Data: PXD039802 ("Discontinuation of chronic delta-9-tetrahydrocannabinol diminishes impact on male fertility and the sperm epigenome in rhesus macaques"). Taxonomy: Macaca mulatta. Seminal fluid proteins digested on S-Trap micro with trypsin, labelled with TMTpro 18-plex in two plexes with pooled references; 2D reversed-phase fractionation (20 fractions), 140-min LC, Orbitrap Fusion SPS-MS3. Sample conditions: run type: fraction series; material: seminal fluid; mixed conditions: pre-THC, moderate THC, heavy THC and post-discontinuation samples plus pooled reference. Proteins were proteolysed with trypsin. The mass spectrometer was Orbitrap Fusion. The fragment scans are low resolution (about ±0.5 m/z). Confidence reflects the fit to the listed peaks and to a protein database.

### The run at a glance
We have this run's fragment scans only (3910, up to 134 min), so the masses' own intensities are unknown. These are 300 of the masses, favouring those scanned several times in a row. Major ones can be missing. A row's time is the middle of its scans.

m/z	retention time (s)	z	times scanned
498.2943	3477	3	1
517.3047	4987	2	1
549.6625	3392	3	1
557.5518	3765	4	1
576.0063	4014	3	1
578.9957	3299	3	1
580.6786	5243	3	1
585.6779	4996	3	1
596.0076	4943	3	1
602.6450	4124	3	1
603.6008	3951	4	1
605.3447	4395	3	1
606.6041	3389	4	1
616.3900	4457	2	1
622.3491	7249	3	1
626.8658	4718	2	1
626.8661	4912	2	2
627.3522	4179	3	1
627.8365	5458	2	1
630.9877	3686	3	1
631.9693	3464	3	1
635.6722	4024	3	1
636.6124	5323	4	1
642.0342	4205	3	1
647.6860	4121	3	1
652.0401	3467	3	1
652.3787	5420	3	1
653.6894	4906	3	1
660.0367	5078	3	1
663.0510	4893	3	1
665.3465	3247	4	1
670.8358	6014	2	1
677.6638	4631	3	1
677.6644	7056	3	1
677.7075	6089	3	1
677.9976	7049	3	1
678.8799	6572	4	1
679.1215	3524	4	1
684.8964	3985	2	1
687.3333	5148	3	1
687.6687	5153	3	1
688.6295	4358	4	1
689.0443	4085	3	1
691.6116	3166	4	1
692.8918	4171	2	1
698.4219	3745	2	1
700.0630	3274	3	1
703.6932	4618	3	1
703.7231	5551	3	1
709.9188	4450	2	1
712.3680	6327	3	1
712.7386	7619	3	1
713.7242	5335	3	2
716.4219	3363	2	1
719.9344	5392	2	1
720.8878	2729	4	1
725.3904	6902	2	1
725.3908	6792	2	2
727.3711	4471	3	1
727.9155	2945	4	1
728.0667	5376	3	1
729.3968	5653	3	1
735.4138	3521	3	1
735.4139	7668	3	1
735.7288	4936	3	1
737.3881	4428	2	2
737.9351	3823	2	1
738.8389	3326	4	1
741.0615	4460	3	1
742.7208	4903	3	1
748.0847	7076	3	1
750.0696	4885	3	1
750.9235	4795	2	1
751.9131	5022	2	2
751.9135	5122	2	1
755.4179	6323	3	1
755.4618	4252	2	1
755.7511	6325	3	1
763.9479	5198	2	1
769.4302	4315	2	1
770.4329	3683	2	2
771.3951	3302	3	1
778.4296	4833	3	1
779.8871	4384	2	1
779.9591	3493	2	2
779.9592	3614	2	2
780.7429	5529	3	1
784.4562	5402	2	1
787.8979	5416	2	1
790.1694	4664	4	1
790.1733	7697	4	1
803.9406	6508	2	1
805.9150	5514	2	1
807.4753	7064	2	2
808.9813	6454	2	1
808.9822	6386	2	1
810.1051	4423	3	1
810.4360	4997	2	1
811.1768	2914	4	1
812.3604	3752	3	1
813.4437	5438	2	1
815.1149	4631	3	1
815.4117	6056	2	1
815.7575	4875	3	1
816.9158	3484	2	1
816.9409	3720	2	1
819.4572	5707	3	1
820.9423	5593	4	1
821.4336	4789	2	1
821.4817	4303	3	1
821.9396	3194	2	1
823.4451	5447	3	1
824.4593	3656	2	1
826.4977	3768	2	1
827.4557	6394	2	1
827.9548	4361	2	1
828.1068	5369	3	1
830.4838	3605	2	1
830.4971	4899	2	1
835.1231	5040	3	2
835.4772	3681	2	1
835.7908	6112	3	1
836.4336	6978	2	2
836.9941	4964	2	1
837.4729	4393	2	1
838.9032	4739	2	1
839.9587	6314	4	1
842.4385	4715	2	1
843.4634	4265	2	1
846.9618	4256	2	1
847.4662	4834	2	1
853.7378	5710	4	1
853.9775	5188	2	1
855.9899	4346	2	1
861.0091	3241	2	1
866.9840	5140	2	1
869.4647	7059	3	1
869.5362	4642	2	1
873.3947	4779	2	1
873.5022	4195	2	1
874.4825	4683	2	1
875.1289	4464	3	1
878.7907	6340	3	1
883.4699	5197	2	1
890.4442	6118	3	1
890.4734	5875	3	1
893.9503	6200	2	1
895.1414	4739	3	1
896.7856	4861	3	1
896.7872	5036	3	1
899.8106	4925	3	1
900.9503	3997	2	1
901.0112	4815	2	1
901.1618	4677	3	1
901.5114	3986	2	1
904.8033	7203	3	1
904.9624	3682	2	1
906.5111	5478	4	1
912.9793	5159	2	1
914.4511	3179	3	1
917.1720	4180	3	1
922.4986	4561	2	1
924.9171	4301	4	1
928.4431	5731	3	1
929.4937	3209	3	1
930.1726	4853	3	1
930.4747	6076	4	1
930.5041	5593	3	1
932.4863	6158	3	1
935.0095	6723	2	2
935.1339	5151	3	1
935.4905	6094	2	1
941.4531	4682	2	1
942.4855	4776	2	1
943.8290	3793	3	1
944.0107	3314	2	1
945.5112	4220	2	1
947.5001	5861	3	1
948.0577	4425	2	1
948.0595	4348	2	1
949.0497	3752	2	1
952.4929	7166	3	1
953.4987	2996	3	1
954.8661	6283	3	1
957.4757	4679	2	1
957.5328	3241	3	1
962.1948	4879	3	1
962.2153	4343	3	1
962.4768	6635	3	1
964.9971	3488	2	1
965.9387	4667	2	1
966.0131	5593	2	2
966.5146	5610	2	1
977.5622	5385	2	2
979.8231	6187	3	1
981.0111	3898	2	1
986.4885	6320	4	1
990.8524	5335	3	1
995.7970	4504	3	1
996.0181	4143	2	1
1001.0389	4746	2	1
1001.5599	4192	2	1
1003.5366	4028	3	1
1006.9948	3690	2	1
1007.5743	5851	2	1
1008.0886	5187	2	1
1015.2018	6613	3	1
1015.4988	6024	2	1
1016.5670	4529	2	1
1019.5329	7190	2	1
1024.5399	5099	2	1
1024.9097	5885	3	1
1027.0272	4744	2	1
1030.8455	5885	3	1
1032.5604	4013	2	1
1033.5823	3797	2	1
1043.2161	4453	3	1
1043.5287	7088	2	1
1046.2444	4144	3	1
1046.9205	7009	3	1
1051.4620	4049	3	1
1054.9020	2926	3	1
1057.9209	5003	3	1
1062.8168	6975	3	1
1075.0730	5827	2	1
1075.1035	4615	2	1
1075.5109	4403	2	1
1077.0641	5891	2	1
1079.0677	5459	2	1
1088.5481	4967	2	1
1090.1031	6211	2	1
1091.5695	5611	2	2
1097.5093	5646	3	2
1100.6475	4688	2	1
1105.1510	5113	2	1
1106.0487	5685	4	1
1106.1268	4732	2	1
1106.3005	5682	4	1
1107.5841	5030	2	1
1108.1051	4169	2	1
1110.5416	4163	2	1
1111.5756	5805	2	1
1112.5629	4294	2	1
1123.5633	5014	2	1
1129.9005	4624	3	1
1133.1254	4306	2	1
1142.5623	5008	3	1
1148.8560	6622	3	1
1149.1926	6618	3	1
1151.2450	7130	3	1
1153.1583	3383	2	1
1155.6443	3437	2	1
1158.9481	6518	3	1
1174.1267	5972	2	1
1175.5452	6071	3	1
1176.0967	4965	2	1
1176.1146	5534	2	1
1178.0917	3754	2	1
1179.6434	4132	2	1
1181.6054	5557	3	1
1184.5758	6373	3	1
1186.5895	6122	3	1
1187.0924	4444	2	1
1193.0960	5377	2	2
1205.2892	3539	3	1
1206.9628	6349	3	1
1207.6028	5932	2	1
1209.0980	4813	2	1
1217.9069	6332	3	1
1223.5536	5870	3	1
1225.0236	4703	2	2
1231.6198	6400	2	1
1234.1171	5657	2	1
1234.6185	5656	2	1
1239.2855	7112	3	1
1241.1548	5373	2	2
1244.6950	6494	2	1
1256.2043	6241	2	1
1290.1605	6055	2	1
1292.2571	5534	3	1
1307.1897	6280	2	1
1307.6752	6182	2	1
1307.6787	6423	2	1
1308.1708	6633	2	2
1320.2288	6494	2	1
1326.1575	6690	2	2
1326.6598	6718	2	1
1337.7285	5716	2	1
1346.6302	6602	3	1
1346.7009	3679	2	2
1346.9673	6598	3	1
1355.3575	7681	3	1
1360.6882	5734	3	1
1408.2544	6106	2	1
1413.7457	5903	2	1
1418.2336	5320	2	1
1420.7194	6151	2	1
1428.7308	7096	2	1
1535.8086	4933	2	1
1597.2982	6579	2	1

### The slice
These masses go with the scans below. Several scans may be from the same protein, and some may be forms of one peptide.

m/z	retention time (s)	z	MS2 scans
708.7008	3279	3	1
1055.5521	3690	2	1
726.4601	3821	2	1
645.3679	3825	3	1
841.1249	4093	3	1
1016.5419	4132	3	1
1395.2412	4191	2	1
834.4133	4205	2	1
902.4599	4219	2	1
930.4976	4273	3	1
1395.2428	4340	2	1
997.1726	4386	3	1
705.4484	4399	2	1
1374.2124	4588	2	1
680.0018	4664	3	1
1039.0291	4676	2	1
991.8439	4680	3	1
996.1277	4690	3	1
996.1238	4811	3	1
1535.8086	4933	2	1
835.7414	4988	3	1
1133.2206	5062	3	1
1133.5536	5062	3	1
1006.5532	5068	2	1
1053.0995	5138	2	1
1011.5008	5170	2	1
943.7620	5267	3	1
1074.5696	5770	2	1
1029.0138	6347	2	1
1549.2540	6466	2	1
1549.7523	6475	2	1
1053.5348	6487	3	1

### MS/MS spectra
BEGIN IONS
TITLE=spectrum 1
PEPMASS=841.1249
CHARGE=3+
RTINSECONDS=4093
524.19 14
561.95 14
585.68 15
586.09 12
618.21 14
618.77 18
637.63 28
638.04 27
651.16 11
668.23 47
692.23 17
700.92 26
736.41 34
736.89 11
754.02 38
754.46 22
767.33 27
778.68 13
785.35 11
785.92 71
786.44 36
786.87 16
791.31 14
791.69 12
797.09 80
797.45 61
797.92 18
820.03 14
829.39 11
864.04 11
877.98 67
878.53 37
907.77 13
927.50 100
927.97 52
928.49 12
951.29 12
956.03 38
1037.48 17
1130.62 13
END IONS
Ion assignments: 668.23 is y6, 767.33 is y7 +V, 951.29 is y9 +LA, 618.21 is b3 +(tmtpro)-TPD, 700.92 is b7^2, 785.92 is b9^2 +AV, 877.98 is b11^2 +LA, 927.50 is b12^2 +V, 956.03 is b13^2 +G, 638.04 is b13^3, 1037.48 is b14^2 +Y, 1130.62 is b16^2 +GE, 797.45 is b17^3 +E, 651.16 is y6-NH3, 736.41 is y14^2 or b8^2
Top hit: (tmtpro)-TPDK(tmtpro)VNHAVLAVGYGEEN
P(correct): 99%
Protein: Pro-cathepsin H (CTSH, F6R7P5)

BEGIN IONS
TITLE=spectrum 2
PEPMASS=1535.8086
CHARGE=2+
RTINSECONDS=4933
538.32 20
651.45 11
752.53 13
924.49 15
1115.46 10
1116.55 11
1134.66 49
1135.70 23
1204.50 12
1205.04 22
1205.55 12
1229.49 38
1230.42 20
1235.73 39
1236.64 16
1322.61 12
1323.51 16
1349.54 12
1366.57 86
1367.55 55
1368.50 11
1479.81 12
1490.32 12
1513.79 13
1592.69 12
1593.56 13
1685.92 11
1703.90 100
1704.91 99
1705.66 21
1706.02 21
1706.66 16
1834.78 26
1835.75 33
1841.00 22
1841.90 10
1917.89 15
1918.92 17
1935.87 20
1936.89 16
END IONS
Ion assignments: 538.32 is y2 +SK(tmtpro), 651.45 is y3 +I, 752.53 is y4 +T, 924.49 is y6 +TA, 1134.66 is y8 +PL, 1235.73 is y9 +T, 1703.90 is y13, 1841.00 is y14 +H, 1115.46 is b7, 1835.75 is b13, 1116.55 is y8-H2O, 1685.92 is y13-H2O, 1349.54 is b9-H2O, 1135.70 is y8+i, 1236.64 is y9+i, 1704.91 is y13+i, 1841.90 is y14+i
Top hit: (tmtpro)-ETFTC(cam)TADHPELETPLTATISK(tmtpro)
P(correct): 90%
Protein: Ig-like domain-containing protein (H9H2V9)

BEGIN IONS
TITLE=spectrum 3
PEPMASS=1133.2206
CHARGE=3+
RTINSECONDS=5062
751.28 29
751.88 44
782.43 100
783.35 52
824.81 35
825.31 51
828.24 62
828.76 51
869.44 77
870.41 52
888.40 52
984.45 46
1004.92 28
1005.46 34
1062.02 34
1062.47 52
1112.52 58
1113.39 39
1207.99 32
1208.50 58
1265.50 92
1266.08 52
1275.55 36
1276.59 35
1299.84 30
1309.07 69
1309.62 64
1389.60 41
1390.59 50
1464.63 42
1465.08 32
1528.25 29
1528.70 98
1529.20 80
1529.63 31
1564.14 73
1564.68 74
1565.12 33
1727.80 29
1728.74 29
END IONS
Ion assignments: 782.43 is y7, 869.44 is y8 +S, 984.45 is y9 +D, 1112.52 is y10 +Q, 1275.55 is y11 +Y, 1389.60 is y12 +N, 888.40 is b5, 751.28 is b11^2, 824.81 is b12^2 +F, 1005.46 is b15^2 +MTQ, 1062.47 is b16^2 +N, 1207.99 is b18^2 +YQ, 1265.50 is b19^2 +D, 1309.07 is b20^2 +S, 1528.70 is b24^2, 1564.14 is b25^2 +A, 1299.84 is b20-H2O^2, 783.35 is y7+i, 870.41 is y8+i, 1113.39 is y10+i, 1276.59 is y11+i
Top hit: (tmtpro)-FHLGEPEASTQFMTQNYQDSPTLQAPR
P(correct): 90%
Protein: Phosphatidylethanolamine binding protein 4 (PEBP4, F6S0N0)

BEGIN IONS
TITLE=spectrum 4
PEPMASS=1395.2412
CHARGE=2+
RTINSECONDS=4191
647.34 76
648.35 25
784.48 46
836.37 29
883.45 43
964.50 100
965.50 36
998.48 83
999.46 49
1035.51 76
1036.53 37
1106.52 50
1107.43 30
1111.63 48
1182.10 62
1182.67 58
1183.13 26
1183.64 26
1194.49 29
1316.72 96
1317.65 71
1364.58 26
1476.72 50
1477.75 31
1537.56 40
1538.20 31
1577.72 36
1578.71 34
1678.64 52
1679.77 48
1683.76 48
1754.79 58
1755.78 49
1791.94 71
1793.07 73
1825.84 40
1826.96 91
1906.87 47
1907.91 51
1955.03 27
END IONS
Ion assignments: 836.37 is y4, 964.50 is y6 +GA, 1035.51 is y7 +A, 1106.52 is y8 +A, 1316.72 is y10 +PL, 1476.72 is y11 +C(cam), 1577.72 is y12 +T, 1678.64 is y13 +T, 1791.94 is y14 +L, 1906.87 is y15 +D, 647.34 is b4, 784.48 is b5 +H, 883.45 is b6 +V, 998.48 is b7 +D, 1111.63 is b8 +L, 1683.76 is b13, 1754.79 is b14 +A, 1825.84 is b15 +A, 1194.49 is b9-H2O, 648.35 is b4+i, 965.50 is y6+i, 999.46 is b7+i, 1036.53 is y7+i, 1107.43 is y8+i, 1317.65 is y10+i, 1477.75 is y11+i, 1578.71 is y12+i, 1679.77 is y13+i, 1755.78 is b14+i, 1793.07 is y14+i, 1907.91 is y15+i
Top hit: (tmtpro)-VAGDHVDLTTC(cam)PLAAGAQQEK(tmtpro)
P(correct): 99%
Protein: Cystatin E/M (CST6, A0A5F8AIP9)

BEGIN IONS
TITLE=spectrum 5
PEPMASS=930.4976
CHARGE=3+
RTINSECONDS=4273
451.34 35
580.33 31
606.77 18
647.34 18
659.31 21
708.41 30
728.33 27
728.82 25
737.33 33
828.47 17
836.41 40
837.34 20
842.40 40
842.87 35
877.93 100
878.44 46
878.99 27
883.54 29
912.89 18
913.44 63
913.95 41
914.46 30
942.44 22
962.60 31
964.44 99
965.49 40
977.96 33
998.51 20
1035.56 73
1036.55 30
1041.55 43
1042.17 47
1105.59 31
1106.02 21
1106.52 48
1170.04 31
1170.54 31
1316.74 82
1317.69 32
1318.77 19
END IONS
The same neutral mass as scan 4, at another charge. Shared peaks include that scan's b4, b6, b7, y4, y6, y7, y8 and y10.
Ion assignments: 451.34 is y1 +K(tmtpro), 580.33 is y2 +E, 708.41 is y3 +Q, 836.41 is y4 +Q, 964.44 is y6 +GA, 1035.56 is y7 +A, 1106.52 is y8 +A, 1316.74 is y10 +PL, 659.31 is y10^2, 647.34 is b4, 883.54 is b6 +HV, 998.51 is b7 +D, 606.77 is b9^2 +LT, 737.33 is b11^2 +TC(cam), 842.40 is b13^2 +PL, 877.93 is b14^2 +A, 913.44 is b15^2 +A, 942.44 is b16^2 +G, 977.96 is b17^2 +A, 1041.55 is b18^2 +Q, 1105.59 is b19^2 +Q, 1170.54 is b20^2 +E, 728.33 is b11-H2O^2, 837.34 is y4+i, 965.49 is y6+i, 1036.55 is y7+i, 1317.69 is y10+i
Top hit: (tmtpro)-VAGDHVDLTTC(cam)PLAAGAQQEK(tmtpro)
P(correct): 99%
Protein: Cystatin E/M (CST6, A0A5F8AIP9)

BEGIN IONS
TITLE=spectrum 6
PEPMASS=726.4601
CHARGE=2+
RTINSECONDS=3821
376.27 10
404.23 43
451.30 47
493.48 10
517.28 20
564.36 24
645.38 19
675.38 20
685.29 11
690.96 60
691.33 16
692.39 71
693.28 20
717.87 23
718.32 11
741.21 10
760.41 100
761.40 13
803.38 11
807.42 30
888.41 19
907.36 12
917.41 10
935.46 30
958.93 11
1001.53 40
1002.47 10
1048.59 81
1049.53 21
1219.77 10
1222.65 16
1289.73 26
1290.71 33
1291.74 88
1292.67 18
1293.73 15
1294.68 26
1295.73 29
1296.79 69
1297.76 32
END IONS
Ion assignments: 451.30 is y1 +K(tmtpro), 564.36 is y2 +L, 692.39 is y3 +Q, 807.42 is y4 +D, 935.46 is y5 +Q, 1048.59 is y6 +L, 404.23 is b1 +(tmtpro)-V, 517.28 is b2 +L, 645.38 is b3 +Q, 760.41 is b4 +D, 888.41 is b5 +Q, 1001.53 is b6 +L, 675.38 is y3-NH3, 917.41 is y5-H2O, 376.27 is a1, 693.28 is y3+i, 761.40 is b4+i, 1002.47 is b6+i, 1049.53 is y6+i
Top hit: (tmtpro)-VLQDQLK(tmtpro)
P(correct): 99%
Protein: Golgi membrane protein 1 (GOLM1, F7FX41)

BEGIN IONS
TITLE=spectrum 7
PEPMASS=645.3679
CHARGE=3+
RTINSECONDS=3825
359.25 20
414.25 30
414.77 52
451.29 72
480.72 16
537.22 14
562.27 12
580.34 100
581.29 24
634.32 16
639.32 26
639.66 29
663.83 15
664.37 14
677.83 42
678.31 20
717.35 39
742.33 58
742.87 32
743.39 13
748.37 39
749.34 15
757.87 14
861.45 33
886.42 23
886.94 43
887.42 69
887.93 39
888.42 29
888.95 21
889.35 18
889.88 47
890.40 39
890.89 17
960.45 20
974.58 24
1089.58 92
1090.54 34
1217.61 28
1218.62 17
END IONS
Ion assignments: 451.29 is y1 +K(tmtpro), 580.34 is y2 +E, 717.35 is y3 +H, 359.25 is y3^2, 960.45 is y5 +DQ, 480.72 is y5^2, 537.22 is y6^2 +L, 757.87 is y10^2, 634.32 is b3 +(tmtpro)-DTI, 748.37 is b4 +N, 861.45 is b5 +L, 974.58 is b6 +L, 1089.58 is b7 +D, 1217.61 is b8 +Q, 677.83 is b9^2 +H, 742.33 is b10^2 +E, 562.27 is y2-H2O, 639.66 is p-H2O^3, 581.29 is y2+i, 749.34 is b4+i, 1090.54 is b7+i, 1218.62 is b8+i
Top hit: (tmtpro)-DTINLLDQHEK(tmtpro)
P(correct): 99%
Protein: Golgi membrane protein 1 (GOLM1, F7FX41)

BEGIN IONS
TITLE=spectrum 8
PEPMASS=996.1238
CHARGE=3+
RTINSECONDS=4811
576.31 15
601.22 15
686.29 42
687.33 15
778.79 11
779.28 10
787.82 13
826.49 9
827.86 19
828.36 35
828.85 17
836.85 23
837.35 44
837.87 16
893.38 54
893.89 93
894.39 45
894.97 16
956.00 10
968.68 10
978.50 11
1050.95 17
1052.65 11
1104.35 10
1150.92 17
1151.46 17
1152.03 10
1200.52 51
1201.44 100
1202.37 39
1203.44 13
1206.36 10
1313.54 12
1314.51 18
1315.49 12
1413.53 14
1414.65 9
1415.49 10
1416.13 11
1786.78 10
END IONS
Ion assignments: 686.29 is y5, 1200.52 is y10, 1313.54 is y11 +L, 968.68 is y17^2, 787.82 is b11^2, 837.35 is b12^2 +V, 1786.78 is b13 +L, 893.89 is b13^2, 1050.95 is b16^2 +PGC(cam), 1151.46 is b18^2 +AE, 778.79 is b11-H2O^2, 828.36 is b12-H2O^2, 687.33 is y5+i
Top hit: (tmtpro)-R(cit)DPC(cam)GC(cam)YSVSSVLPGC(cam)AEPWNNR
P(correct): 30%
Next best: (tmtpro)-RDPC(cam)GC(cam)YSVSSVLPGC(cam)AEPWNN(deam)R (confidence 5%)
Protein: Ig-like domain-containing protein (H9H2V9), if the peptide is right

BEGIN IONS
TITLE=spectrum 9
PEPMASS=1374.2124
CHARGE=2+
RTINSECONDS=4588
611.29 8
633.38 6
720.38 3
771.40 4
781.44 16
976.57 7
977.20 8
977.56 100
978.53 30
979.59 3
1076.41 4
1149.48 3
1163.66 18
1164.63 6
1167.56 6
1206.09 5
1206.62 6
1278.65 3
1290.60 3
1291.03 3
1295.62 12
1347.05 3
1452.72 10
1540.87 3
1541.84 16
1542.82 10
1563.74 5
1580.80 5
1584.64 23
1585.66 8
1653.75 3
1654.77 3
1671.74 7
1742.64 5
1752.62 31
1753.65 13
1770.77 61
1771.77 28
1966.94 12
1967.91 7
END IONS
Ion assignments: 611.29 is y2 +C(cam)K(tmtpro), 781.44 is y4 +GL, 977.56 is y6 +PV, 1163.66 is y8 +SV, 1452.72 is y11 +SSD, 1580.80 is y12 +Q, 633.38 is b3 +(tmtpro)-SQI, 720.38 is b4 +S, 1167.56 is b8, 1295.62 is b9 +Q, 1584.64 is b12 +SSD, 1671.74 is b13 +S, 1770.77 is b14 +V, 1966.94 is b16 +PV, 1563.74 is y12-NH3, 1149.48 is b8-H2O, 1653.75 is b13-H2O, 978.53 is y6+i, 1164.63 is y8+i, 1585.66 is b12+i, 1771.77 is b14+i, 1967.91 is b16+i
Top hit: (tmtpro)-SQISSC(cam)SLQSSDSVPVGLC(cam)K(tmtpro)
P(correct): 99%
Protein: Fetuin B (FETUB, F6ZZW1)

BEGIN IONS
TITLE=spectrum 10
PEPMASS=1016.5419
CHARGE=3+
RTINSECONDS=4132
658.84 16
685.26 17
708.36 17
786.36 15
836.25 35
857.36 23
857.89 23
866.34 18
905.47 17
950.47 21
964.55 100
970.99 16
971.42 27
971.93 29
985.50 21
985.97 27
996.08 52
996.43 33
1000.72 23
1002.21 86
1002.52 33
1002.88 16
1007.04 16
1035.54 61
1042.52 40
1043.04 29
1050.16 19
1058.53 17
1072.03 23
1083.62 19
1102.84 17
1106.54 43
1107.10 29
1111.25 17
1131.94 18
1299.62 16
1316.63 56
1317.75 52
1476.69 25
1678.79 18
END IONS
Against scan 5, the neutral mass is about 258.13 Da heavier. Shared peaks include that scan's y3, y4, y6, y7, y8, y10 and y10^2. Moved by the same mass, divided by the ion's charge: scan 5's b4 to 905.47 (b6 here), b11^2 to 866.34 (b13^2 here), b13^2 to 971.93 (b15^2 here), b14^2 to 1007.04 (b16^2 here).
Ion assignments: 708.36 is y3 +QEK(tmtpro), 836.25 is y4 +Q, 964.55 is y6 +GA, 1035.54 is y7 +A, 1106.54 is y8 +A, 1316.63 is y10 +PL, 658.84 is y10^2, 1476.69 is y11 +C(cam), 1678.79 is y13 +TT, 1072.03 is y17^2, 905.47 is b6, 685.26 is b10^2, 786.36 is b12^2 +TT, 866.34 is b13^2 +C(cam), 971.93 is b15^2 +PL, 1007.04 is b16^2 +A, 857.36 is b13-H2O^2, 1042.52 is b7 or b17^2, 1299.62 is b22^2 or y10-NH3, 1317.75 is y10+i
Top hit: (tmtpro)-TR(cit)VAGDHVDLTTC(cam)PLAAGAQQEK(tmtpro)
P(correct): 90%
Protein: Cystatin E/M (CST6, A0A5F8AIP9)

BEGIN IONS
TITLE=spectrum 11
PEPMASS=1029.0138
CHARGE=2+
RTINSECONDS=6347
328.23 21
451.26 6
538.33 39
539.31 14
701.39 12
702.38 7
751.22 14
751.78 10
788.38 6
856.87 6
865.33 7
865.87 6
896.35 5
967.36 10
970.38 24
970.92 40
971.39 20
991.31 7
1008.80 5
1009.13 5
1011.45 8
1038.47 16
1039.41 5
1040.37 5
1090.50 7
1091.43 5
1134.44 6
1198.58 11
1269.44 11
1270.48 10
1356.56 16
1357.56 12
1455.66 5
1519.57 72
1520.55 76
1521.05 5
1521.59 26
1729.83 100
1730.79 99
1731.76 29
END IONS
Ion assignments: 328.23 is y3 +PLV, 538.33 is y5 +PI, 701.39 is y6 +Y, 788.38 is y7 +S, 1090.50 is y10 +AC(cam)A, 896.35 is b5, 967.36 is b6 +A, 1038.47 is b7 +A, 1198.58 is b8 +C(cam), 1269.44 is b9 +A, 1356.56 is b10 +S, 1519.57 is b11 +Y, 1729.83 is b13 +PI, 539.31 is y5+i, 702.38 is y6+i, 1039.41 is b7+i, 1091.43 is y10+i, 1270.48 is b9+i, 1357.56 is b10+i, 1520.55 is b11+i, 1730.79 is b13+i
Top hit: (tmtpro)-NM(ox)C(cam)GLAAC(cam)ASYPIPLV
P(correct): 99%
Protein: Pro-cathepsin H (CTSH, F6R7P5)

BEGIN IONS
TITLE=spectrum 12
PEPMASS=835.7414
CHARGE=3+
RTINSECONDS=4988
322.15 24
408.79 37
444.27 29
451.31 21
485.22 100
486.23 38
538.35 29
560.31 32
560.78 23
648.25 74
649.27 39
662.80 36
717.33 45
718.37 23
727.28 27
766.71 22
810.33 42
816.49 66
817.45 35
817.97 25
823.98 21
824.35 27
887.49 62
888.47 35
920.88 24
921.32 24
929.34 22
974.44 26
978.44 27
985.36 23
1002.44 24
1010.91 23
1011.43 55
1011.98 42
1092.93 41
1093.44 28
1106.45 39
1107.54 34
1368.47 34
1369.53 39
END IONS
Ion assignments: 322.15 is y2 +FR, 485.22 is y3 +Y, 648.25 is y4 +Y, 1106.45 is y9, 1368.47 is y11 +N(deam)M(ox), 766.71 is y12^2 +Y, 810.33 is y13^2 +S, 717.33 is b5, 816.49 is b6 +V, 887.49 is b7 +A, 444.27 is b7^2, 974.44 is b8 +S, 929.34 is b16^2, 1011.43 is b17^2 +Y, 1092.93 is b18^2 +Y, 921.32 is y16-H2O^2, 920.88 is b16-H2O^2 or b16-NH3^2, 1002.44 is b17-H2O^2 or b17-NH3^2, 486.23 is y3+i, 649.27 is y4+i, 718.37 is b5+i, 817.45 is b6+i, 888.47 is b7+i, 1107.54 is y9+i
Top hit: (tmtpro)-AAQAAVASYN(deam)M(ox)GSNSLYYFR
P(correct): 25%
Next best: (tmtpro)-AAQAAVASYNM(ox)GSN(deam)SLYYFR (confidence 15%)
Protein: Cystatin E/M (CST6, A0A5F8AIP9), if the peptide is right

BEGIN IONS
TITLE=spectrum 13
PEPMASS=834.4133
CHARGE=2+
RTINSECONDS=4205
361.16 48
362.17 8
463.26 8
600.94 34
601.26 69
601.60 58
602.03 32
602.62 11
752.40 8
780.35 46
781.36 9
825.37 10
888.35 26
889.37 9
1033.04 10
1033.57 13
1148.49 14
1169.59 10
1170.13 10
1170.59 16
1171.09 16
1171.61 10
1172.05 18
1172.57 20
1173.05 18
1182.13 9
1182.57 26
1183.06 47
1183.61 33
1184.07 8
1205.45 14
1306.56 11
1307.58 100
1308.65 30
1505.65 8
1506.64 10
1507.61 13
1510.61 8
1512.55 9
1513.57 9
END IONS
Ion assignments: 361.16 is y2 +WR, 888.35 is y7, 1148.49 is y9 +PY, 1205.45 is y10 +G, 1306.56 is y11 +T, 362.17 is b1 +(tmtpro)-G, 463.26 is b2 +T, 780.35 is b5 +GPY, 1307.58 is b10, 752.40 is a5, 825.37 is p-H2O^2, 781.36 is b5+i, 889.37 is y7+i, 1308.65 is b10+i
Top hit: (tmtpro)-GTGPYPPSMDWR
P(correct): 90%
Protein: Pro-cathepsin H (CTSH, F6R7P5)

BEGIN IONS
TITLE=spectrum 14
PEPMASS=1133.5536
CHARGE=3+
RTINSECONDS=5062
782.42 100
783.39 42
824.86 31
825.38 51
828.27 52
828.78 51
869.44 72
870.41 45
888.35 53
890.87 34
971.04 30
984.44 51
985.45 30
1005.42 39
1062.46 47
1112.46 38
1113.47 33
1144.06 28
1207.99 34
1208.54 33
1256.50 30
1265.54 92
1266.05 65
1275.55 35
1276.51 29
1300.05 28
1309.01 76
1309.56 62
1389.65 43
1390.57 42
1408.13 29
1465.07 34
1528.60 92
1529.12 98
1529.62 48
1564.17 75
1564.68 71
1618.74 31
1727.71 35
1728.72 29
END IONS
Against scan 3, the neutral mass is about 1.00 Da heavier. Recurring here: that scan's b24^2, b25^2, y7, y8, y9, y10, y11 and y12.
Ion assignments: 782.42 is y7, 869.44 is y8 +S, 984.44 is y9 +D, 1112.46 is y10 +Q, 1275.55 is y11 +Y, 1389.65 is y12 +N, 1618.74 is y14 +TQ, 888.35 is b5, 825.38 is b12^2, 890.87 is b13^2 +M, 1005.42 is b15^2 +TQ, 1062.46 is b16^2 +N, 1144.06 is b17^2 +Y, 1208.54 is b18^2 +Q, 1265.54 is b19^2 +D, 1309.01 is b20^2 +S, 1408.13 is b22^2 +PT, 1529.12 is b24^2 +LQ, 1564.17 is b25^2 +A, 1300.05 is b20-H2O^2, 1256.50 is y22^2 or b19-H2O^2, 1465.07 is b23^2 or y26-H2O^2, 783.39 is y7+i, 870.41 is y8+i, 1113.47 is y10+i, 1276.51 is y11+i, 1390.57 is y12+i
Top hit: (tmtpro)-FHLGEPEASTQ(deam)FMTQNYQDSPTLQAPR
P(correct): 60%
Protein: Phosphatidylethanolamine binding protein 4 (PEBP4, F6S0N0), if the peptide is right

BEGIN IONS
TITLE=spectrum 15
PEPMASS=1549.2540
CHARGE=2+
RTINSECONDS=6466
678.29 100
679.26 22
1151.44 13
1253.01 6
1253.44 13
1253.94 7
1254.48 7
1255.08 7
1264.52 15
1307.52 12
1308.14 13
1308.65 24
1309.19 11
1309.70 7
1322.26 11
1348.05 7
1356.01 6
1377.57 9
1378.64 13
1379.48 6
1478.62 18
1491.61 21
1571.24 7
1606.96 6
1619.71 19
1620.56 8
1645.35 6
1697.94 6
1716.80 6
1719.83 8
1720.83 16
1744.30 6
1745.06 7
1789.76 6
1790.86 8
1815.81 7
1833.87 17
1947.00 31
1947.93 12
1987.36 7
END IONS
Ion assignments: 678.29 is y6, 1151.44 is y10, 1264.52 is y11 +I, 1377.57 is y12 +L, 1478.62 is y13 +T, 1719.83 is y15 +LQ, 1790.86 is y16 +A, 1307.52 is b9, 1378.64 is b10 +A, 1491.61 is b11 +L, 1619.71 is b12 +Q, 1720.83 is b13 +T, 1833.87 is b14 +L, 1947.00 is b15 +I, 1815.81 is b14-H2O, 679.26 is y6+i, 1379.48 is b10+i, 1620.56 is b12+i, 1947.93 is b15+i
Top hit: (tmtpro)-GNLGMNC(cam)QQALQTLIQETDPGADYR
P(correct): 90%
Protein: Golgi apparatus protein 1 (GLG1, A0A1D5Q1M7)

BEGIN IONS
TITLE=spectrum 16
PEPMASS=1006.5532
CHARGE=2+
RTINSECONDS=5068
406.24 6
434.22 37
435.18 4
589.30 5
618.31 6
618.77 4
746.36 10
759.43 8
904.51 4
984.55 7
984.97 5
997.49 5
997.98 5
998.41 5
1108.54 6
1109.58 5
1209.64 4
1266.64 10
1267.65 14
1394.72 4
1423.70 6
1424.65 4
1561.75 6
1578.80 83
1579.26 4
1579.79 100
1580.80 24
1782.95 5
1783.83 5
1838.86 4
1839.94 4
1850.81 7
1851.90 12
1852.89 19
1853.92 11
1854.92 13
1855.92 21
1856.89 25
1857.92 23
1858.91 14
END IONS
Ion assignments: 589.30 is y5, 759.43 is y7 +AV, 1108.54 is y10 +TTF, 1209.64 is y11 +T, 1266.64 is y12 +G, 1394.72 is y13 +Q, 1578.80 is y15 +PS, 434.22 is b1 +(tmtpro)-E, 618.31 is b3 +PS, 746.36 is b4 +Q, 904.51 is b6 +GT, 1423.70 is b11, 1561.75 is y15-NH3, 406.24 is a1, 997.49 is p-H2O^2, 435.18 is b1+i, 1109.58 is y10+i, 1424.65 is b11+i
Top hit: (tmtpro)-EPSQGTTTFAVTSILR
P(correct): 90%
Protein: Ig-like domain-containing protein (H9H2V9)

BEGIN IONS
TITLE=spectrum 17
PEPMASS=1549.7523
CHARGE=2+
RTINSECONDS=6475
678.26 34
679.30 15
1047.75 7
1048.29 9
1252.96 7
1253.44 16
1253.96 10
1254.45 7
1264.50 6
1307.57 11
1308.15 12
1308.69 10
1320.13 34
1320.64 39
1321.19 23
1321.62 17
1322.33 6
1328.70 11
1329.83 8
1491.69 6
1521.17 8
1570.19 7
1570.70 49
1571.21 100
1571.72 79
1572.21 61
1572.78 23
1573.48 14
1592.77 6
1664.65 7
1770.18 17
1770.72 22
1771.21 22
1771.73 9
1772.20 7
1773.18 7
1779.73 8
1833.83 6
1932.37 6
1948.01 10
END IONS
Ion assignments: 678.26 is y6, 1264.50 is y11, 1307.57 is b9, 1491.69 is b11 +AL, 1833.83 is b14 +QTL, 679.30 is y6+i
Top hit: (tmtpro)-GNLGMNC(cam)QQALQTLIQETDPGADYR as its M+1 isotope
P(correct): 45%
Next best: (tmtpro)-GNLGMNC(cam)QQALQ(deam)TLIQETDPGADYR (confidence 5%)
Protein: Golgi apparatus protein 1 (GLG1, A0A1D5Q1M7), if the peptide is right

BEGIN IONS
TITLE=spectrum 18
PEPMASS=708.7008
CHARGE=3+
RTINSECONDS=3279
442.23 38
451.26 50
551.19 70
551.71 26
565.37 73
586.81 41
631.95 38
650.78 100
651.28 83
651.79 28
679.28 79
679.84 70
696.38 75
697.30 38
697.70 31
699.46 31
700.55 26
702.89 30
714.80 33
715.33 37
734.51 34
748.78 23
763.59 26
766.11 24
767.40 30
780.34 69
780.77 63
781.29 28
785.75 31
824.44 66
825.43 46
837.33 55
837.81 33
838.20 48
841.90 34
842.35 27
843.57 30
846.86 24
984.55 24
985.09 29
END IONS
Ion assignments: 451.26 is y1 +K(tmtpro), 565.37 is y2 +N, 696.38 is y3 +M, 767.40 is y4 +A, 824.44 is y5 +G, 841.90 is y14^2, 442.23 is b1 +(tmtpro)-H, 551.19 is b8^2, 586.81 is b9^2 +A, 650.78 is b10^2 +Q, 679.28 is b11^2 +G, 715.33 is b12^2 +A, 780.34 is b13^2 +M, 837.33 is b14^2 +N, 702.89 is p-H2O^3, 697.30 is y3+i
Top hit: (tmtpro)-HPGDFGADAQGAMNK(tmtpro)
P(correct): 99%
Protein: Myoglobin (MB, F7ARV1)

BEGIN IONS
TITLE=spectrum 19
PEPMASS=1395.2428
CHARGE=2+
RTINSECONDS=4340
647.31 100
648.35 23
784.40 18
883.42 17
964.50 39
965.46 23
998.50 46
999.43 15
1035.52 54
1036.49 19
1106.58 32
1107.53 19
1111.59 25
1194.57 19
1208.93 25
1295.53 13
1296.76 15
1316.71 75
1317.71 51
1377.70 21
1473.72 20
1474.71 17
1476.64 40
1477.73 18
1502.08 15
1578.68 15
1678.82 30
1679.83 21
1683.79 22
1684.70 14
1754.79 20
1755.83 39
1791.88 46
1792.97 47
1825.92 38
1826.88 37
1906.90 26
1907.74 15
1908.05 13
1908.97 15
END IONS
The same neutral mass as scan 5, in a different charge state. Shared peaks include scan 5's b4, b6, b7, y6, y7, y8 and y10.
Ion assignments: 964.50 is y6, 1035.52 is y7 +A, 1106.58 is y8 +A, 1316.71 is y10 +PL, 1476.64 is y11 +C(cam), 1678.82 is y13 +TT, 1791.88 is y14 +L, 1906.90 is y15 +D, 647.31 is b4, 784.40 is b5 +H, 883.42 is b6 +V, 998.50 is b7 +D, 1111.59 is b8 +L, 1473.72 is b11 +TTC(cam), 1683.79 is b13 +PL, 1754.79 is b14 +A, 1825.92 is b15 +A, 1194.57 is b9-H2O, 648.35 is b4+i, 965.46 is y6+i, 999.43 is b7+i, 1036.49 is y7+i, 1107.53 is y8+i, 1317.71 is y10+i, 1474.71 is b11+i, 1477.73 is y11+i, 1679.83 is y13+i, 1684.70 is b13+i, 1792.97 is y14+i, 1826.88 is b15+i, 1907.74 is y15+i
Top hit: (tmtpro)-VAGDHVDLTTC(cam)PLAAGAQQEK(tmtpro)
P(correct): 99%
Protein: Cystatin E/M (CST6, A0A5F8AIP9)

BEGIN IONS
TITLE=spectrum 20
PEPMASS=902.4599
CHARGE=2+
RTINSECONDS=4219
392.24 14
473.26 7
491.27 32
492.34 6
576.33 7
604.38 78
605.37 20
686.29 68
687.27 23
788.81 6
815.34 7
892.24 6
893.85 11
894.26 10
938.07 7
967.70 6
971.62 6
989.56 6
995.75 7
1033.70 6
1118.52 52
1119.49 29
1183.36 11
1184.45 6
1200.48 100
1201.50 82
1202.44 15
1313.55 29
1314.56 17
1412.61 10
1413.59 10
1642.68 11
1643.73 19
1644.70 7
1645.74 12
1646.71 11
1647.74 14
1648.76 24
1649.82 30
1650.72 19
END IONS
Ion assignments: 686.29 is y5, 815.34 is y6 +E, 1200.48 is y10, 1313.55 is y11 +L, 1412.61 is y12 +V, 392.24 is b1 +(tmtpro)-S, 491.27 is b2 +V, 604.38 is b3 +L, 989.56 is b7, 1118.52 is b8 +E, 1183.36 is y10-NH3, 473.26 is b2-H2O, 971.62 is b7-H2O, 576.33 is a3, 894.26 is p-NH3^2, 492.34 is b2+i, 605.37 is b3+i, 687.27 is y5+i, 1119.49 is b8+i, 1184.45 is y10-NH3+i, 1201.50 is y10+i, 1314.56 is y11+i, 1413.59 is y12+i
Top hit: (tmtpro)-SVLPGC(cam)AEPWNNR
P(correct): 90%
Protein: Ig-like domain-containing protein (H9H2V9)

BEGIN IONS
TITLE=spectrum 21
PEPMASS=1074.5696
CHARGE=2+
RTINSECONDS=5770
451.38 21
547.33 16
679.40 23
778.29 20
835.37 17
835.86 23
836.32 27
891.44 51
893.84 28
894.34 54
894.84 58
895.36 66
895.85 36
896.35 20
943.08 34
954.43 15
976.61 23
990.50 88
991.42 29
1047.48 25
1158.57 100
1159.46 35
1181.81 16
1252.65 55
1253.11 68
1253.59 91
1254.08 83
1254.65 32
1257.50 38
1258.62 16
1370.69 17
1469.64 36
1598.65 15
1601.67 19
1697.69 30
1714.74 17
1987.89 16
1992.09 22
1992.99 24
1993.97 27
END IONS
Ion assignments: 451.38 is y1 +K(tmtpro), 679.40 is y3 +EV, 954.43 is y5 +C(cam)D, 1158.57 is y7 +GF, 1257.50 is y8 +V, 1370.69 is y9 +L, 1601.67 is y11 +C(cam)A, 1714.74 is y12 +I, 547.33 is b2 +(tmtpro)-EI, 778.29 is b4 +C(cam)A, 891.44 is b5 +L, 990.50 is b6 +V, 1047.48 is b7 +G, 1469.64 is b10 +FC(cam)D, 1598.65 is b11 +E, 1697.69 is b12 +V, 991.42 is b6+i, 1159.46 is y7+i, 1258.62 is y8+i
Top hit: (tmtpro)-EIC(cam)ALVGFC(cam)DEVK(tmtpro)
P(correct): 99%
Protein: Prosaposin (EGK_19750, G7N278)

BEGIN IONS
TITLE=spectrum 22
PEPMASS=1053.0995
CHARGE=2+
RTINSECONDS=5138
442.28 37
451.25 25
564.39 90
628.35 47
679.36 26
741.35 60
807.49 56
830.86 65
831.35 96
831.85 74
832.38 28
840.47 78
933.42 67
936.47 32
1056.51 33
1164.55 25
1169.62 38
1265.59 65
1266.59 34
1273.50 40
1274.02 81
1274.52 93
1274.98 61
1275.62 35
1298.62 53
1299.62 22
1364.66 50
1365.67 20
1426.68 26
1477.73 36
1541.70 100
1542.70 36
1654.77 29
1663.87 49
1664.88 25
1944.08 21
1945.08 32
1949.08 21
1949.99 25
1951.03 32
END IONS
Ion assignments: 451.25 is y1 +K(tmtpro), 564.39 is y2 +L, 679.36 is y3 +D, 807.49 is y5 +GA, 936.47 is y6 +E, 1164.55 is y8 +DI, 1265.59 is y9 +T, 1364.66 is y10 +V, 1477.73 is y11 +L, 1663.87 is y12 +W, 442.28 is b1 +(tmtpro)-H, 628.35 is b2 +W, 741.35 is b3 +L, 840.47 is b4 +V, 1056.51 is b6 +TD, 1169.62 is b7 +I, 1298.62 is b8 +E, 1426.68 is b10 +GA, 1541.70 is b11 +D, 1654.77 is b12 +L, 1266.59 is y9+i, 1299.62 is b8+i, 1365.67 is y10+i, 1542.70 is b11+i, 1664.88 is y12+i
Top hit: (tmtpro)-HWLVTDIEGADLK(tmtpro)
P(correct): 99%
Protein: Phosphatidylethanolamine binding protein 4 (PEBP4, F6S0N0)

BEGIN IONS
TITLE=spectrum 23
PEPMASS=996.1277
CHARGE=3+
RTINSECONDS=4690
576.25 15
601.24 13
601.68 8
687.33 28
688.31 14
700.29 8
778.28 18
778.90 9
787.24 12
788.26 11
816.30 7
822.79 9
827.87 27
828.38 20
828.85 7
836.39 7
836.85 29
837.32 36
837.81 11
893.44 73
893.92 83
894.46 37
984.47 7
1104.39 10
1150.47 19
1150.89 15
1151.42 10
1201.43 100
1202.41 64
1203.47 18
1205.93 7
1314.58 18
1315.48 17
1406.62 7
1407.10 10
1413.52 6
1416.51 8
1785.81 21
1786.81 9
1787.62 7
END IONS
Ion assignments: 687.33 is y5, 1104.39 is y9, 1201.43 is y10 +P, 601.24 is y10^2, 1314.58 is y11 +L, 1413.52 is y12 +V, 1205.93 is y21^2, 576.25 is b2 +(tmtpro)-RD, 700.29 is b9^2, 787.24 is b11^2 +SS, 837.32 is b12^2 +V, 1785.81 is b13 +L, 893.92 is b13^2, 1150.47 is b18^2, 1407.10 is b22^2, 778.28 is b11-H2O^2, 827.87 is b12-H2O^2, 688.31 is y5+i, 1202.41 is y10+i, 1315.48 is y11+i, 1786.81 is b13+i
Top hit: (tmtpro)-RDPC(cam)GC(cam)YSVSSVLPGC(cam)AEPWNN(deam)R
P(correct): 65%
Next best: (tmtpro)-RDPC(cam)GC(cam)YSVSSVLPGC(cam)AEPWN(deam)NR (confidence 20%)
Protein: Ig-like domain-containing protein (H9H2V9)

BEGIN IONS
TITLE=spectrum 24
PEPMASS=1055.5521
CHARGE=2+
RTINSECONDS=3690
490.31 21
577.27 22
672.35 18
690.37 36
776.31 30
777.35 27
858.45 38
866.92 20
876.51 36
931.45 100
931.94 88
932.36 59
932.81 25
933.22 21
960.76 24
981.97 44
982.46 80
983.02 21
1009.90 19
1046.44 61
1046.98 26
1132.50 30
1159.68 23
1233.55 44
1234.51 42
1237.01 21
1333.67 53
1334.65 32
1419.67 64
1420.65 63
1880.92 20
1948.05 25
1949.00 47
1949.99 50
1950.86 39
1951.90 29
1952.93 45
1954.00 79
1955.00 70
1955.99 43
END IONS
Ion assignments: 776.31 is y7, 932.36 is y8 +R, 1132.50 is y10 +SI, 1233.55 is y11 +T, 1419.67 is y13 +SV, 490.31 is b2 +(tmtpro)-GQ, 577.27 is b3 +S, 690.37 is b4 +I, 777.35 is b5 +S, 876.51 is b6 +V, 1333.67 is b10, 866.92 is b14^2, 931.45 is b15^2 +E, 981.97 is b16^2 +T, 672.35 is b4-H2O, 858.45 is b6-H2O, 1159.68 is b9-H2O, 1046.98 is p-NH3^2, 1234.51 is y11+i, 1334.65 is b10+i, 1420.65 is y13+i
Top hit: (tmtpro)-GQSISVTSIRPC(cam)AAETQ as its M+1 isotope
P(correct): 90%
Protein: Complement component C7 (C7, A0A1D5Q0A8)

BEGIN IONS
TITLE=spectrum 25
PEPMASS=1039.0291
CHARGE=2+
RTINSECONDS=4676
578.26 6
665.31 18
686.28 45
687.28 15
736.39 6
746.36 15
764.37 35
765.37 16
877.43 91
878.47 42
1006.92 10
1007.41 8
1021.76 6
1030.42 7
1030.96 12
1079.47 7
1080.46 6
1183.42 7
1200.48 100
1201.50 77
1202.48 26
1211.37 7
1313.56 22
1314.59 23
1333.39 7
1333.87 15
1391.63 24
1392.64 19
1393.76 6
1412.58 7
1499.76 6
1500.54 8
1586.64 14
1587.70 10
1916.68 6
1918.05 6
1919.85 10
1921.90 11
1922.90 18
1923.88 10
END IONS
Compared with scan 20, the neutral mass is about 273.14 Da heavier. Recurring here: that scan's y5, y10, y11 and y12. Moved by the same mass: scan 20's b1 to 665.31 (b4 here), b2 to 764.37 (b5 here), b3 to 877.43 (b6 here), b8 to 1391.63 (b11 here).
Ion assignments: 686.28 is y5, 1200.48 is y10, 1313.56 is y11 +L, 1412.58 is y12 +V, 1499.76 is y13 +S, 1586.64 is y14 +S, 578.26 is b3 +(tmtpro)-SVS, 665.31 is b4 +S, 764.37 is b5 +V, 877.43 is b6 +L, 1391.63 is b11, 1183.42 is y10-NH3, 746.36 is b5-H2O, 736.39 is a5, 1030.96 is p-NH3^2, 687.28 is y5+i, 765.37 is b5+i, 878.47 is b6+i, 1201.50 is y10+i, 1314.59 is y11+i, 1392.64 is b11+i, 1587.70 is y14+i
Top hit: (tmtpro)-SVSSVLPGC(cam)AEPWNNR
P(correct): 90%
Protein: Ig-like domain-containing protein (H9H2V9)

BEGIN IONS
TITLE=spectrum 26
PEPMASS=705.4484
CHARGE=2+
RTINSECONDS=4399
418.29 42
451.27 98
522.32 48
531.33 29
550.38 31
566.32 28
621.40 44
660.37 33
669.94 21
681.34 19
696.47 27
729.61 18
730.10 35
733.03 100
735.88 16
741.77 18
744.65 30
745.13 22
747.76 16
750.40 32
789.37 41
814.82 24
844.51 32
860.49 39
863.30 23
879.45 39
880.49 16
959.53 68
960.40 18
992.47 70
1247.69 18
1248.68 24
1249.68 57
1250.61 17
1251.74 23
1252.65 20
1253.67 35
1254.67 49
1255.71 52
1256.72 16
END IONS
Ion assignments: 451.27 is y1 +K(tmtpro), 550.38 is y2 +V, 621.40 is y3 +A, 750.40 is y4 +E, 879.45 is y5 +E, 992.47 is y6 +L, 418.29 is b1 +(tmtpro)-L, 531.33 is b2 +L, 660.37 is b3 +E, 789.37 is b4 +E, 860.49 is b5 +A, 959.53 is b6 +V, 696.47 is p-H2O^2, 880.49 is y5+i, 960.40 is b6+i
Top hit: (tmtpro)-LLEEAVK(tmtpro)
P(correct): 99%
Protein: Lipolysis-stimulated lipoprotein receptor (EGK_10470, G7NM44)

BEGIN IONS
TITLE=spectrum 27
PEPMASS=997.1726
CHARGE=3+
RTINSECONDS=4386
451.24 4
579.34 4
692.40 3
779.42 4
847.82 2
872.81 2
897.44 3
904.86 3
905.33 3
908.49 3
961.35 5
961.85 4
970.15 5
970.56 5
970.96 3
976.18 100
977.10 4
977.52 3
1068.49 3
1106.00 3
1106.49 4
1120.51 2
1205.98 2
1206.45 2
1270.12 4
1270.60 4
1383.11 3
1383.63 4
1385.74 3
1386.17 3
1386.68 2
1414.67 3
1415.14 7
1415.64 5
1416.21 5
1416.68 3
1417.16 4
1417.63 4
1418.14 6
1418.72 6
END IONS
Ion assignments: 451.24 is y1 +K(tmtpro), 579.34 is y2 +Q, 692.40 is y3 +L, 779.42 is y4 +S, 908.49 is y5 +E, 1068.49 is y6 +C(cam), 847.82 is b13^2, 1106.00 is b17^2, 1205.98 is b19^2 +SL, 1270.12 is b20^2 +Q
Top hit: (tmtpro)-GEM(ox)SRPGEVC(cam)SALNLC(cam)ESLQK(tmtpro)
P(correct): 90%
Protein: Prosaposin (EGK_19750, G7N278)

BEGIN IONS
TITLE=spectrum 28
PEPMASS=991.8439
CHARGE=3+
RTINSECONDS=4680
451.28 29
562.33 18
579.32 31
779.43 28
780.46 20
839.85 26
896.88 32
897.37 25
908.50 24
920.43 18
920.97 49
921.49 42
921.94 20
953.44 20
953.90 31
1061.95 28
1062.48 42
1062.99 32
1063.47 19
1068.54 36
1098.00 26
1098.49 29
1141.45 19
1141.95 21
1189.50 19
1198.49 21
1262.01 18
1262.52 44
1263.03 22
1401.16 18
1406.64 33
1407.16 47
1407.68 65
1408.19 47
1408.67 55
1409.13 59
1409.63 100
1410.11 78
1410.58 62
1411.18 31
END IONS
Relative to scan 27, the neutral mass is about 15.99 Da lighter. Recurring here: scan 27's y1, y2, y4, y5 and y6. Shifted by that mass, divided by the ion's charge: that scan's b13^2 to 839.85, b17^2 to 1098.49, b20^2 to 1262.52.
Ion assignments: 451.28 is y1 +K(tmtpro), 579.32 is y2 +Q, 779.43 is y4 +SL, 908.50 is y5 +E, 1068.54 is y6 +C(cam), 1407.68 is b10, 839.85 is b13^2 +SAL, 896.88 is b14^2 +N, 953.90 is b15^2 +L, 1098.49 is b17^2 +C(cam)E, 1141.95 is b18^2 +S, 1198.49 is b19^2 +L, 1262.52 is b20^2 +Q, 562.33 is y2-NH3, 1189.50 is b19-NH3^2 or b19-H2O^2
Top hit: (tmtpro)-GEMSRPGEVC(cam)SALNLC(cam)ESLQK(tmtpro)
P(correct): 99%
Protein: Prosaposin (EGK_19750, G7N278)

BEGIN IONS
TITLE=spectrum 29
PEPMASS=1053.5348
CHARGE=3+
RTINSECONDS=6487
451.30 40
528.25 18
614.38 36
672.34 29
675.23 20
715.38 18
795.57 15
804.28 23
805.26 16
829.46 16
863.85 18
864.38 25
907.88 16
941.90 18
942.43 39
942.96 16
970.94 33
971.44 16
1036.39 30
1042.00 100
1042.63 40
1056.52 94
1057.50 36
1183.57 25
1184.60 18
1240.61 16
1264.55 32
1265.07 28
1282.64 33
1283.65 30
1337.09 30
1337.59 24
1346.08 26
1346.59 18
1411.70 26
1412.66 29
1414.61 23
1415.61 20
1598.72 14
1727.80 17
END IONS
Ion assignments: 451.30 is y1 +K(tmtpro), 1183.57 is y9, 1598.72 is y13-NH3, 863.85 is y14-NH3^2 or y14-H2O^2, 1184.60 is y9+i
Top hit: (tmtpro)-LC(cam)YVALDFEQEMATAASSSSLEK(tmtpro)
P(correct): 60%
Protein: Actin, cytoplasmic 1 (ACTB, A0A1D5QZ28), if the peptide is right

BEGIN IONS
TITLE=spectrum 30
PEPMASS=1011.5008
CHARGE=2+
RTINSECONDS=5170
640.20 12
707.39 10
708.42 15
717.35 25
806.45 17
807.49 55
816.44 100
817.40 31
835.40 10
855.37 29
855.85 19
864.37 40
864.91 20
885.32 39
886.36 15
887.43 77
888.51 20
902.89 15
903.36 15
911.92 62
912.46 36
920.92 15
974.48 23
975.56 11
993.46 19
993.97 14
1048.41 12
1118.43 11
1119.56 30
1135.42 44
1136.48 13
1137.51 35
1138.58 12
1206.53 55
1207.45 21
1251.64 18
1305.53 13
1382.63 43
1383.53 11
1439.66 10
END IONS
Ion assignments: 640.20 is y6, 885.32 is y8 +NM, 1048.41 is y9 +Y, 1135.42 is y10 +S, 1206.53 is y11 +A, 1305.53 is y12 +V, 717.35 is b5, 816.44 is b6 +V, 887.43 is b7 +A, 974.48 is b8 +S, 1137.51 is b9 +Y, 1251.64 is b10 +N, 1382.63 is b11 +M, 1439.66 is b12 +G, 1118.43 is y10-NH3, 1119.56 is b9-H2O, 817.40 is b6+i, 886.36 is y8+i, 888.51 is b7+i, 975.56 is b8+i, 1136.48 is y10+i, 1138.58 is b9+i, 1207.45 is y11+i, 1383.53 is b11+i
Top hit: (tmtpro)-AAQAAVASYNMGSNSLY
P(correct): 99%
Protein: Cystatin E/M (CST6, A0A5F8AIP9)

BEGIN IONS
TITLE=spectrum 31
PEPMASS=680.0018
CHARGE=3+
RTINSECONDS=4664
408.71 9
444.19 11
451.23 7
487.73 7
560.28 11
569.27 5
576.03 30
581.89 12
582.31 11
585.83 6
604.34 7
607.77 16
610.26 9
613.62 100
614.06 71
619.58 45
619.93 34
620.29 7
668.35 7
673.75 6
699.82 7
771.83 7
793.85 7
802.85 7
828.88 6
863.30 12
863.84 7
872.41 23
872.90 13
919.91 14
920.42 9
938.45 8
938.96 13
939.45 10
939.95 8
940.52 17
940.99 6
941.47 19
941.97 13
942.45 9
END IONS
Ion assignments: 487.73 is b8^2, 569.27 is b9^2 +Y, 699.82 is b11^2 +NM(ox), 771.83 is b13^2 +GS, 828.88 is b14^2 +N, 872.41 is b15^2 +S, 560.28 is b9-H2O^2, 919.91 is b16-H2O^2
Top hit: (tmtpro)-AAQAAVASYNM(ox)GSNSLY
P(correct): 60%
Protein: Cystatin E/M (CST6, A0A5F8AIP9), if the peptide is right

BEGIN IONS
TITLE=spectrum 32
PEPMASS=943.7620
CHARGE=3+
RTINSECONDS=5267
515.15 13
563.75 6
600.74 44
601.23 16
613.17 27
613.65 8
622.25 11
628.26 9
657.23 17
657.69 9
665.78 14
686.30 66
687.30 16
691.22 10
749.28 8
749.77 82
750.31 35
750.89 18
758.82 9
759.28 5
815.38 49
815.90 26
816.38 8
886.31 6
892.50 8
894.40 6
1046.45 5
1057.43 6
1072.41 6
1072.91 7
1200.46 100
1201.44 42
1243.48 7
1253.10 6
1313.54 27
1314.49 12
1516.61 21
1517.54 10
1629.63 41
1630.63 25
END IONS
Against scan 25, this peptide measures about 752.22 Da heavier. The peaks in common include scan 25's y5, y10 and y11. Shifted by that mass: scan 25's b5 to 1516.61 (b11 here), b6 to 1629.63 (b12 here).
Ion assignments: 686.30 is y5, 886.31 is y7 +AE, 1046.45 is y8 +C(cam), 1200.46 is y10 +PG, 600.74 is y10^2, 1313.54 is y11 +L, 657.23 is y11^2, 750.31 is y13^2 +SV, 894.40 is b5, 1057.43 is b6 +Y, 1243.48 is b8 +SV, 622.25 is b8^2, 665.78 is b9^2 +S, 1516.61 is b11 +SV, 758.82 is b11^2, 1629.63 is b12 +L, 892.50 is b14^2 +PG, 1072.91 is b17^2 +C(cam)AE, 815.38 is y6 or b12^2, 687.30 is y5+i, 1201.44 is y10+i, 1314.49 is y11+i, 1517.54 is b11+i, 1630.63 is b12+i
Top hit: (tmtpro)-DPC(cam)GC(cam)YSVSSVLPGC(cam)AEPWNNR
P(correct): 90%
Protein: Ig-like domain-containing protein (H9H2V9)

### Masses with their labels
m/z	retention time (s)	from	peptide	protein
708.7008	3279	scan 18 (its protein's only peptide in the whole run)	(tmtpro)-HPGDFGADAQGAMNK(tmtpro)	Myoglobin (F7ARV1) (rests on one peptide)
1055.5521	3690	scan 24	(tmtpro)-GQSISVTSIRPC(cam)AAETQ as its M+1 isotope	Complement component C7 (A0A1D5Q0A8)
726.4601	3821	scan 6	(tmtpro)-VLQDQLK(tmtpro)	GOLM1
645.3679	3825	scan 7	(tmtpro)-DTINLLDQHEK(tmtpro)	GOLM1
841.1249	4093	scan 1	(tmtpro)-TPDK(tmtpro)VNHAVLAVGYGEEN	CTSH
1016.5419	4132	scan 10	(tmtpro)-TR(cit)VAGDHVDLTTC(cam)PLAAGAQQEK(tmtpro)	CST6
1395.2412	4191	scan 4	(tmtpro)-VAGDHVDLTTC(cam)PLAAGAQQEK(tmtpro)	CST6
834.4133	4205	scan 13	(tmtpro)-GTGPYPPSMDWR	CTSH
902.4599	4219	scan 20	(tmtpro)-SVLPGC(cam)AEPWNNR	Ig-like domain-containing protein (H9H2V9)
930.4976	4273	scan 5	(tmtpro)-VAGDHVDLTTC(cam)PLAAGAQQEK(tmtpro)	CST6
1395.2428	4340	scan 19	(tmtpro)-VAGDHVDLTTC(cam)PLAAGAQQEK(tmtpro)	CST6
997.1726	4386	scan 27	(tmtpro)-GEM(ox)SRPGEVC(cam)SALNLC(cam)ESLQK(tmtpro)	Prosaposin (G7N278)
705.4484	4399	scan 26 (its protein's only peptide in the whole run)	(tmtpro)-LLEEAVK(tmtpro)	Lipolysis-stimulated lipoprotein receptor (G7NM44) (rests on one peptide)
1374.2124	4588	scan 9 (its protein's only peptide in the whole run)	(tmtpro)-SQISSC(cam)SLQSSDSVPVGLC(cam)K(tmtpro)	FETUB (rests on one peptide)
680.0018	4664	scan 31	(tmtpro)-AAQAAVASYNM(ox)GSNSLY (uncertain)	CST6, if the peptide is right
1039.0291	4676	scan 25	(tmtpro)-SVSSVLPGC(cam)AEPWNNR	Ig-like domain-containing protein (H9H2V9)
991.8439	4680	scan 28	(tmtpro)-GEMSRPGEVC(cam)SALNLC(cam)ESLQK(tmtpro)	Prosaposin (G7N278)
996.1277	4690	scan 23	(tmtpro)-RDPC(cam)GC(cam)YSVSSVLPGC(cam)AEPWNN(deam)R (site uncertain)	Ig-like domain-containing protein (H9H2V9)
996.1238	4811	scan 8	(tmtpro)-R(cit)DPC(cam)GC(cam)YSVSSVLPGC(cam)AEPWNNR (only a guess)	Ig-like domain-containing protein (H9H2V9), if the peptide is right
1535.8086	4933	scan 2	(tmtpro)-ETFTC(cam)TADHPELETPLTATISK(tmtpro)	Ig-like domain-containing protein (H9H2V9)
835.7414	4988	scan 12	(tmtpro)-AAQAAVASYN(deam)M(ox)GSNSLYYFR (only a guess)	CST6, if the peptide is right
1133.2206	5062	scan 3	(tmtpro)-FHLGEPEASTQFMTQNYQDSPTLQAPR	PEBP4
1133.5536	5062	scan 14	(tmtpro)-FHLGEPEASTQ(deam)FMTQNYQDSPTLQAPR (uncertain)	PEBP4, if the peptide is right
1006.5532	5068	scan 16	(tmtpro)-EPSQGTTTFAVTSILR	Ig-like domain-containing protein (H9H2V9)
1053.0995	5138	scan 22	(tmtpro)-HWLVTDIEGADLK(tmtpro)	PEBP4
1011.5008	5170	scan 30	(tmtpro)-AAQAAVASYNMGSNSLY	CST6
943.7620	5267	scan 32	(tmtpro)-DPC(cam)GC(cam)YSVSSVLPGC(cam)AEPWNNR	Ig-like domain-containing protein (H9H2V9)
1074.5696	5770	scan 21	(tmtpro)-EIC(cam)ALVGFC(cam)DEVK(tmtpro)	Prosaposin (G7N278)
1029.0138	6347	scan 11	(tmtpro)-NM(ox)C(cam)GLAAC(cam)ASYPIPLV	CTSH
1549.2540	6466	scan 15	(tmtpro)-GNLGMNC(cam)QQALQTLIQETDPGADYR	GLG1
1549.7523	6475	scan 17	(tmtpro)-GNLGMNC(cam)QQALQTLIQETDPGADYR as its M+1 isotope (only a guess)	GLG1, if the peptide is right
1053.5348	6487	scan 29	(tmtpro)-LC(cam)YVALDFEQEMATAASSSSLEK(tmtpro) (uncertain)	ACTB, if the peptide is right

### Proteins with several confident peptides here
- Scans 1, 11 and 13: 3 peptides of Pro-cathepsin H (CTSH, F6R7P5). These scans cover residues 112-123, 275-292 and 320-335 of its 335 residues.
- Scans 2, 16, 20, 23, 25 and 32: 6 peptides of Ig-like domain-containing protein (H9H2V9). These scans cover residues 177-221 and 284-299 of its 404 residues. Scan 8 may belong here too.
- Scans 3 and 22: 2 peptides of Phosphatidylethanolamine binding protein 4 (PEBP4, F6S0N0). These scans cover residues 112-124 and 184-210 of its 223 residues. Scan 14 may belong here too.
- Scans 4, 5, 10, 19 and 30: 3 peptides of Cystatin E/M (CST6, A0A5F8AIP9). These scans cover residues 59-75 and 109-131 of its 157 residues. Scans 12 and 31 may belong here too.
- Scans 6 and 7: 2 peptides of Golgi membrane protein 1 (GOLM1, F7FX41). These scans cover residues 119-125 and 389-399 of its 404 residues.
- Scans 21, 27 and 28: 2 peptides of Prosaposin (EGK_19750, G7N278). These scans cover residues 123-143 and 263-275 of its 562 residues.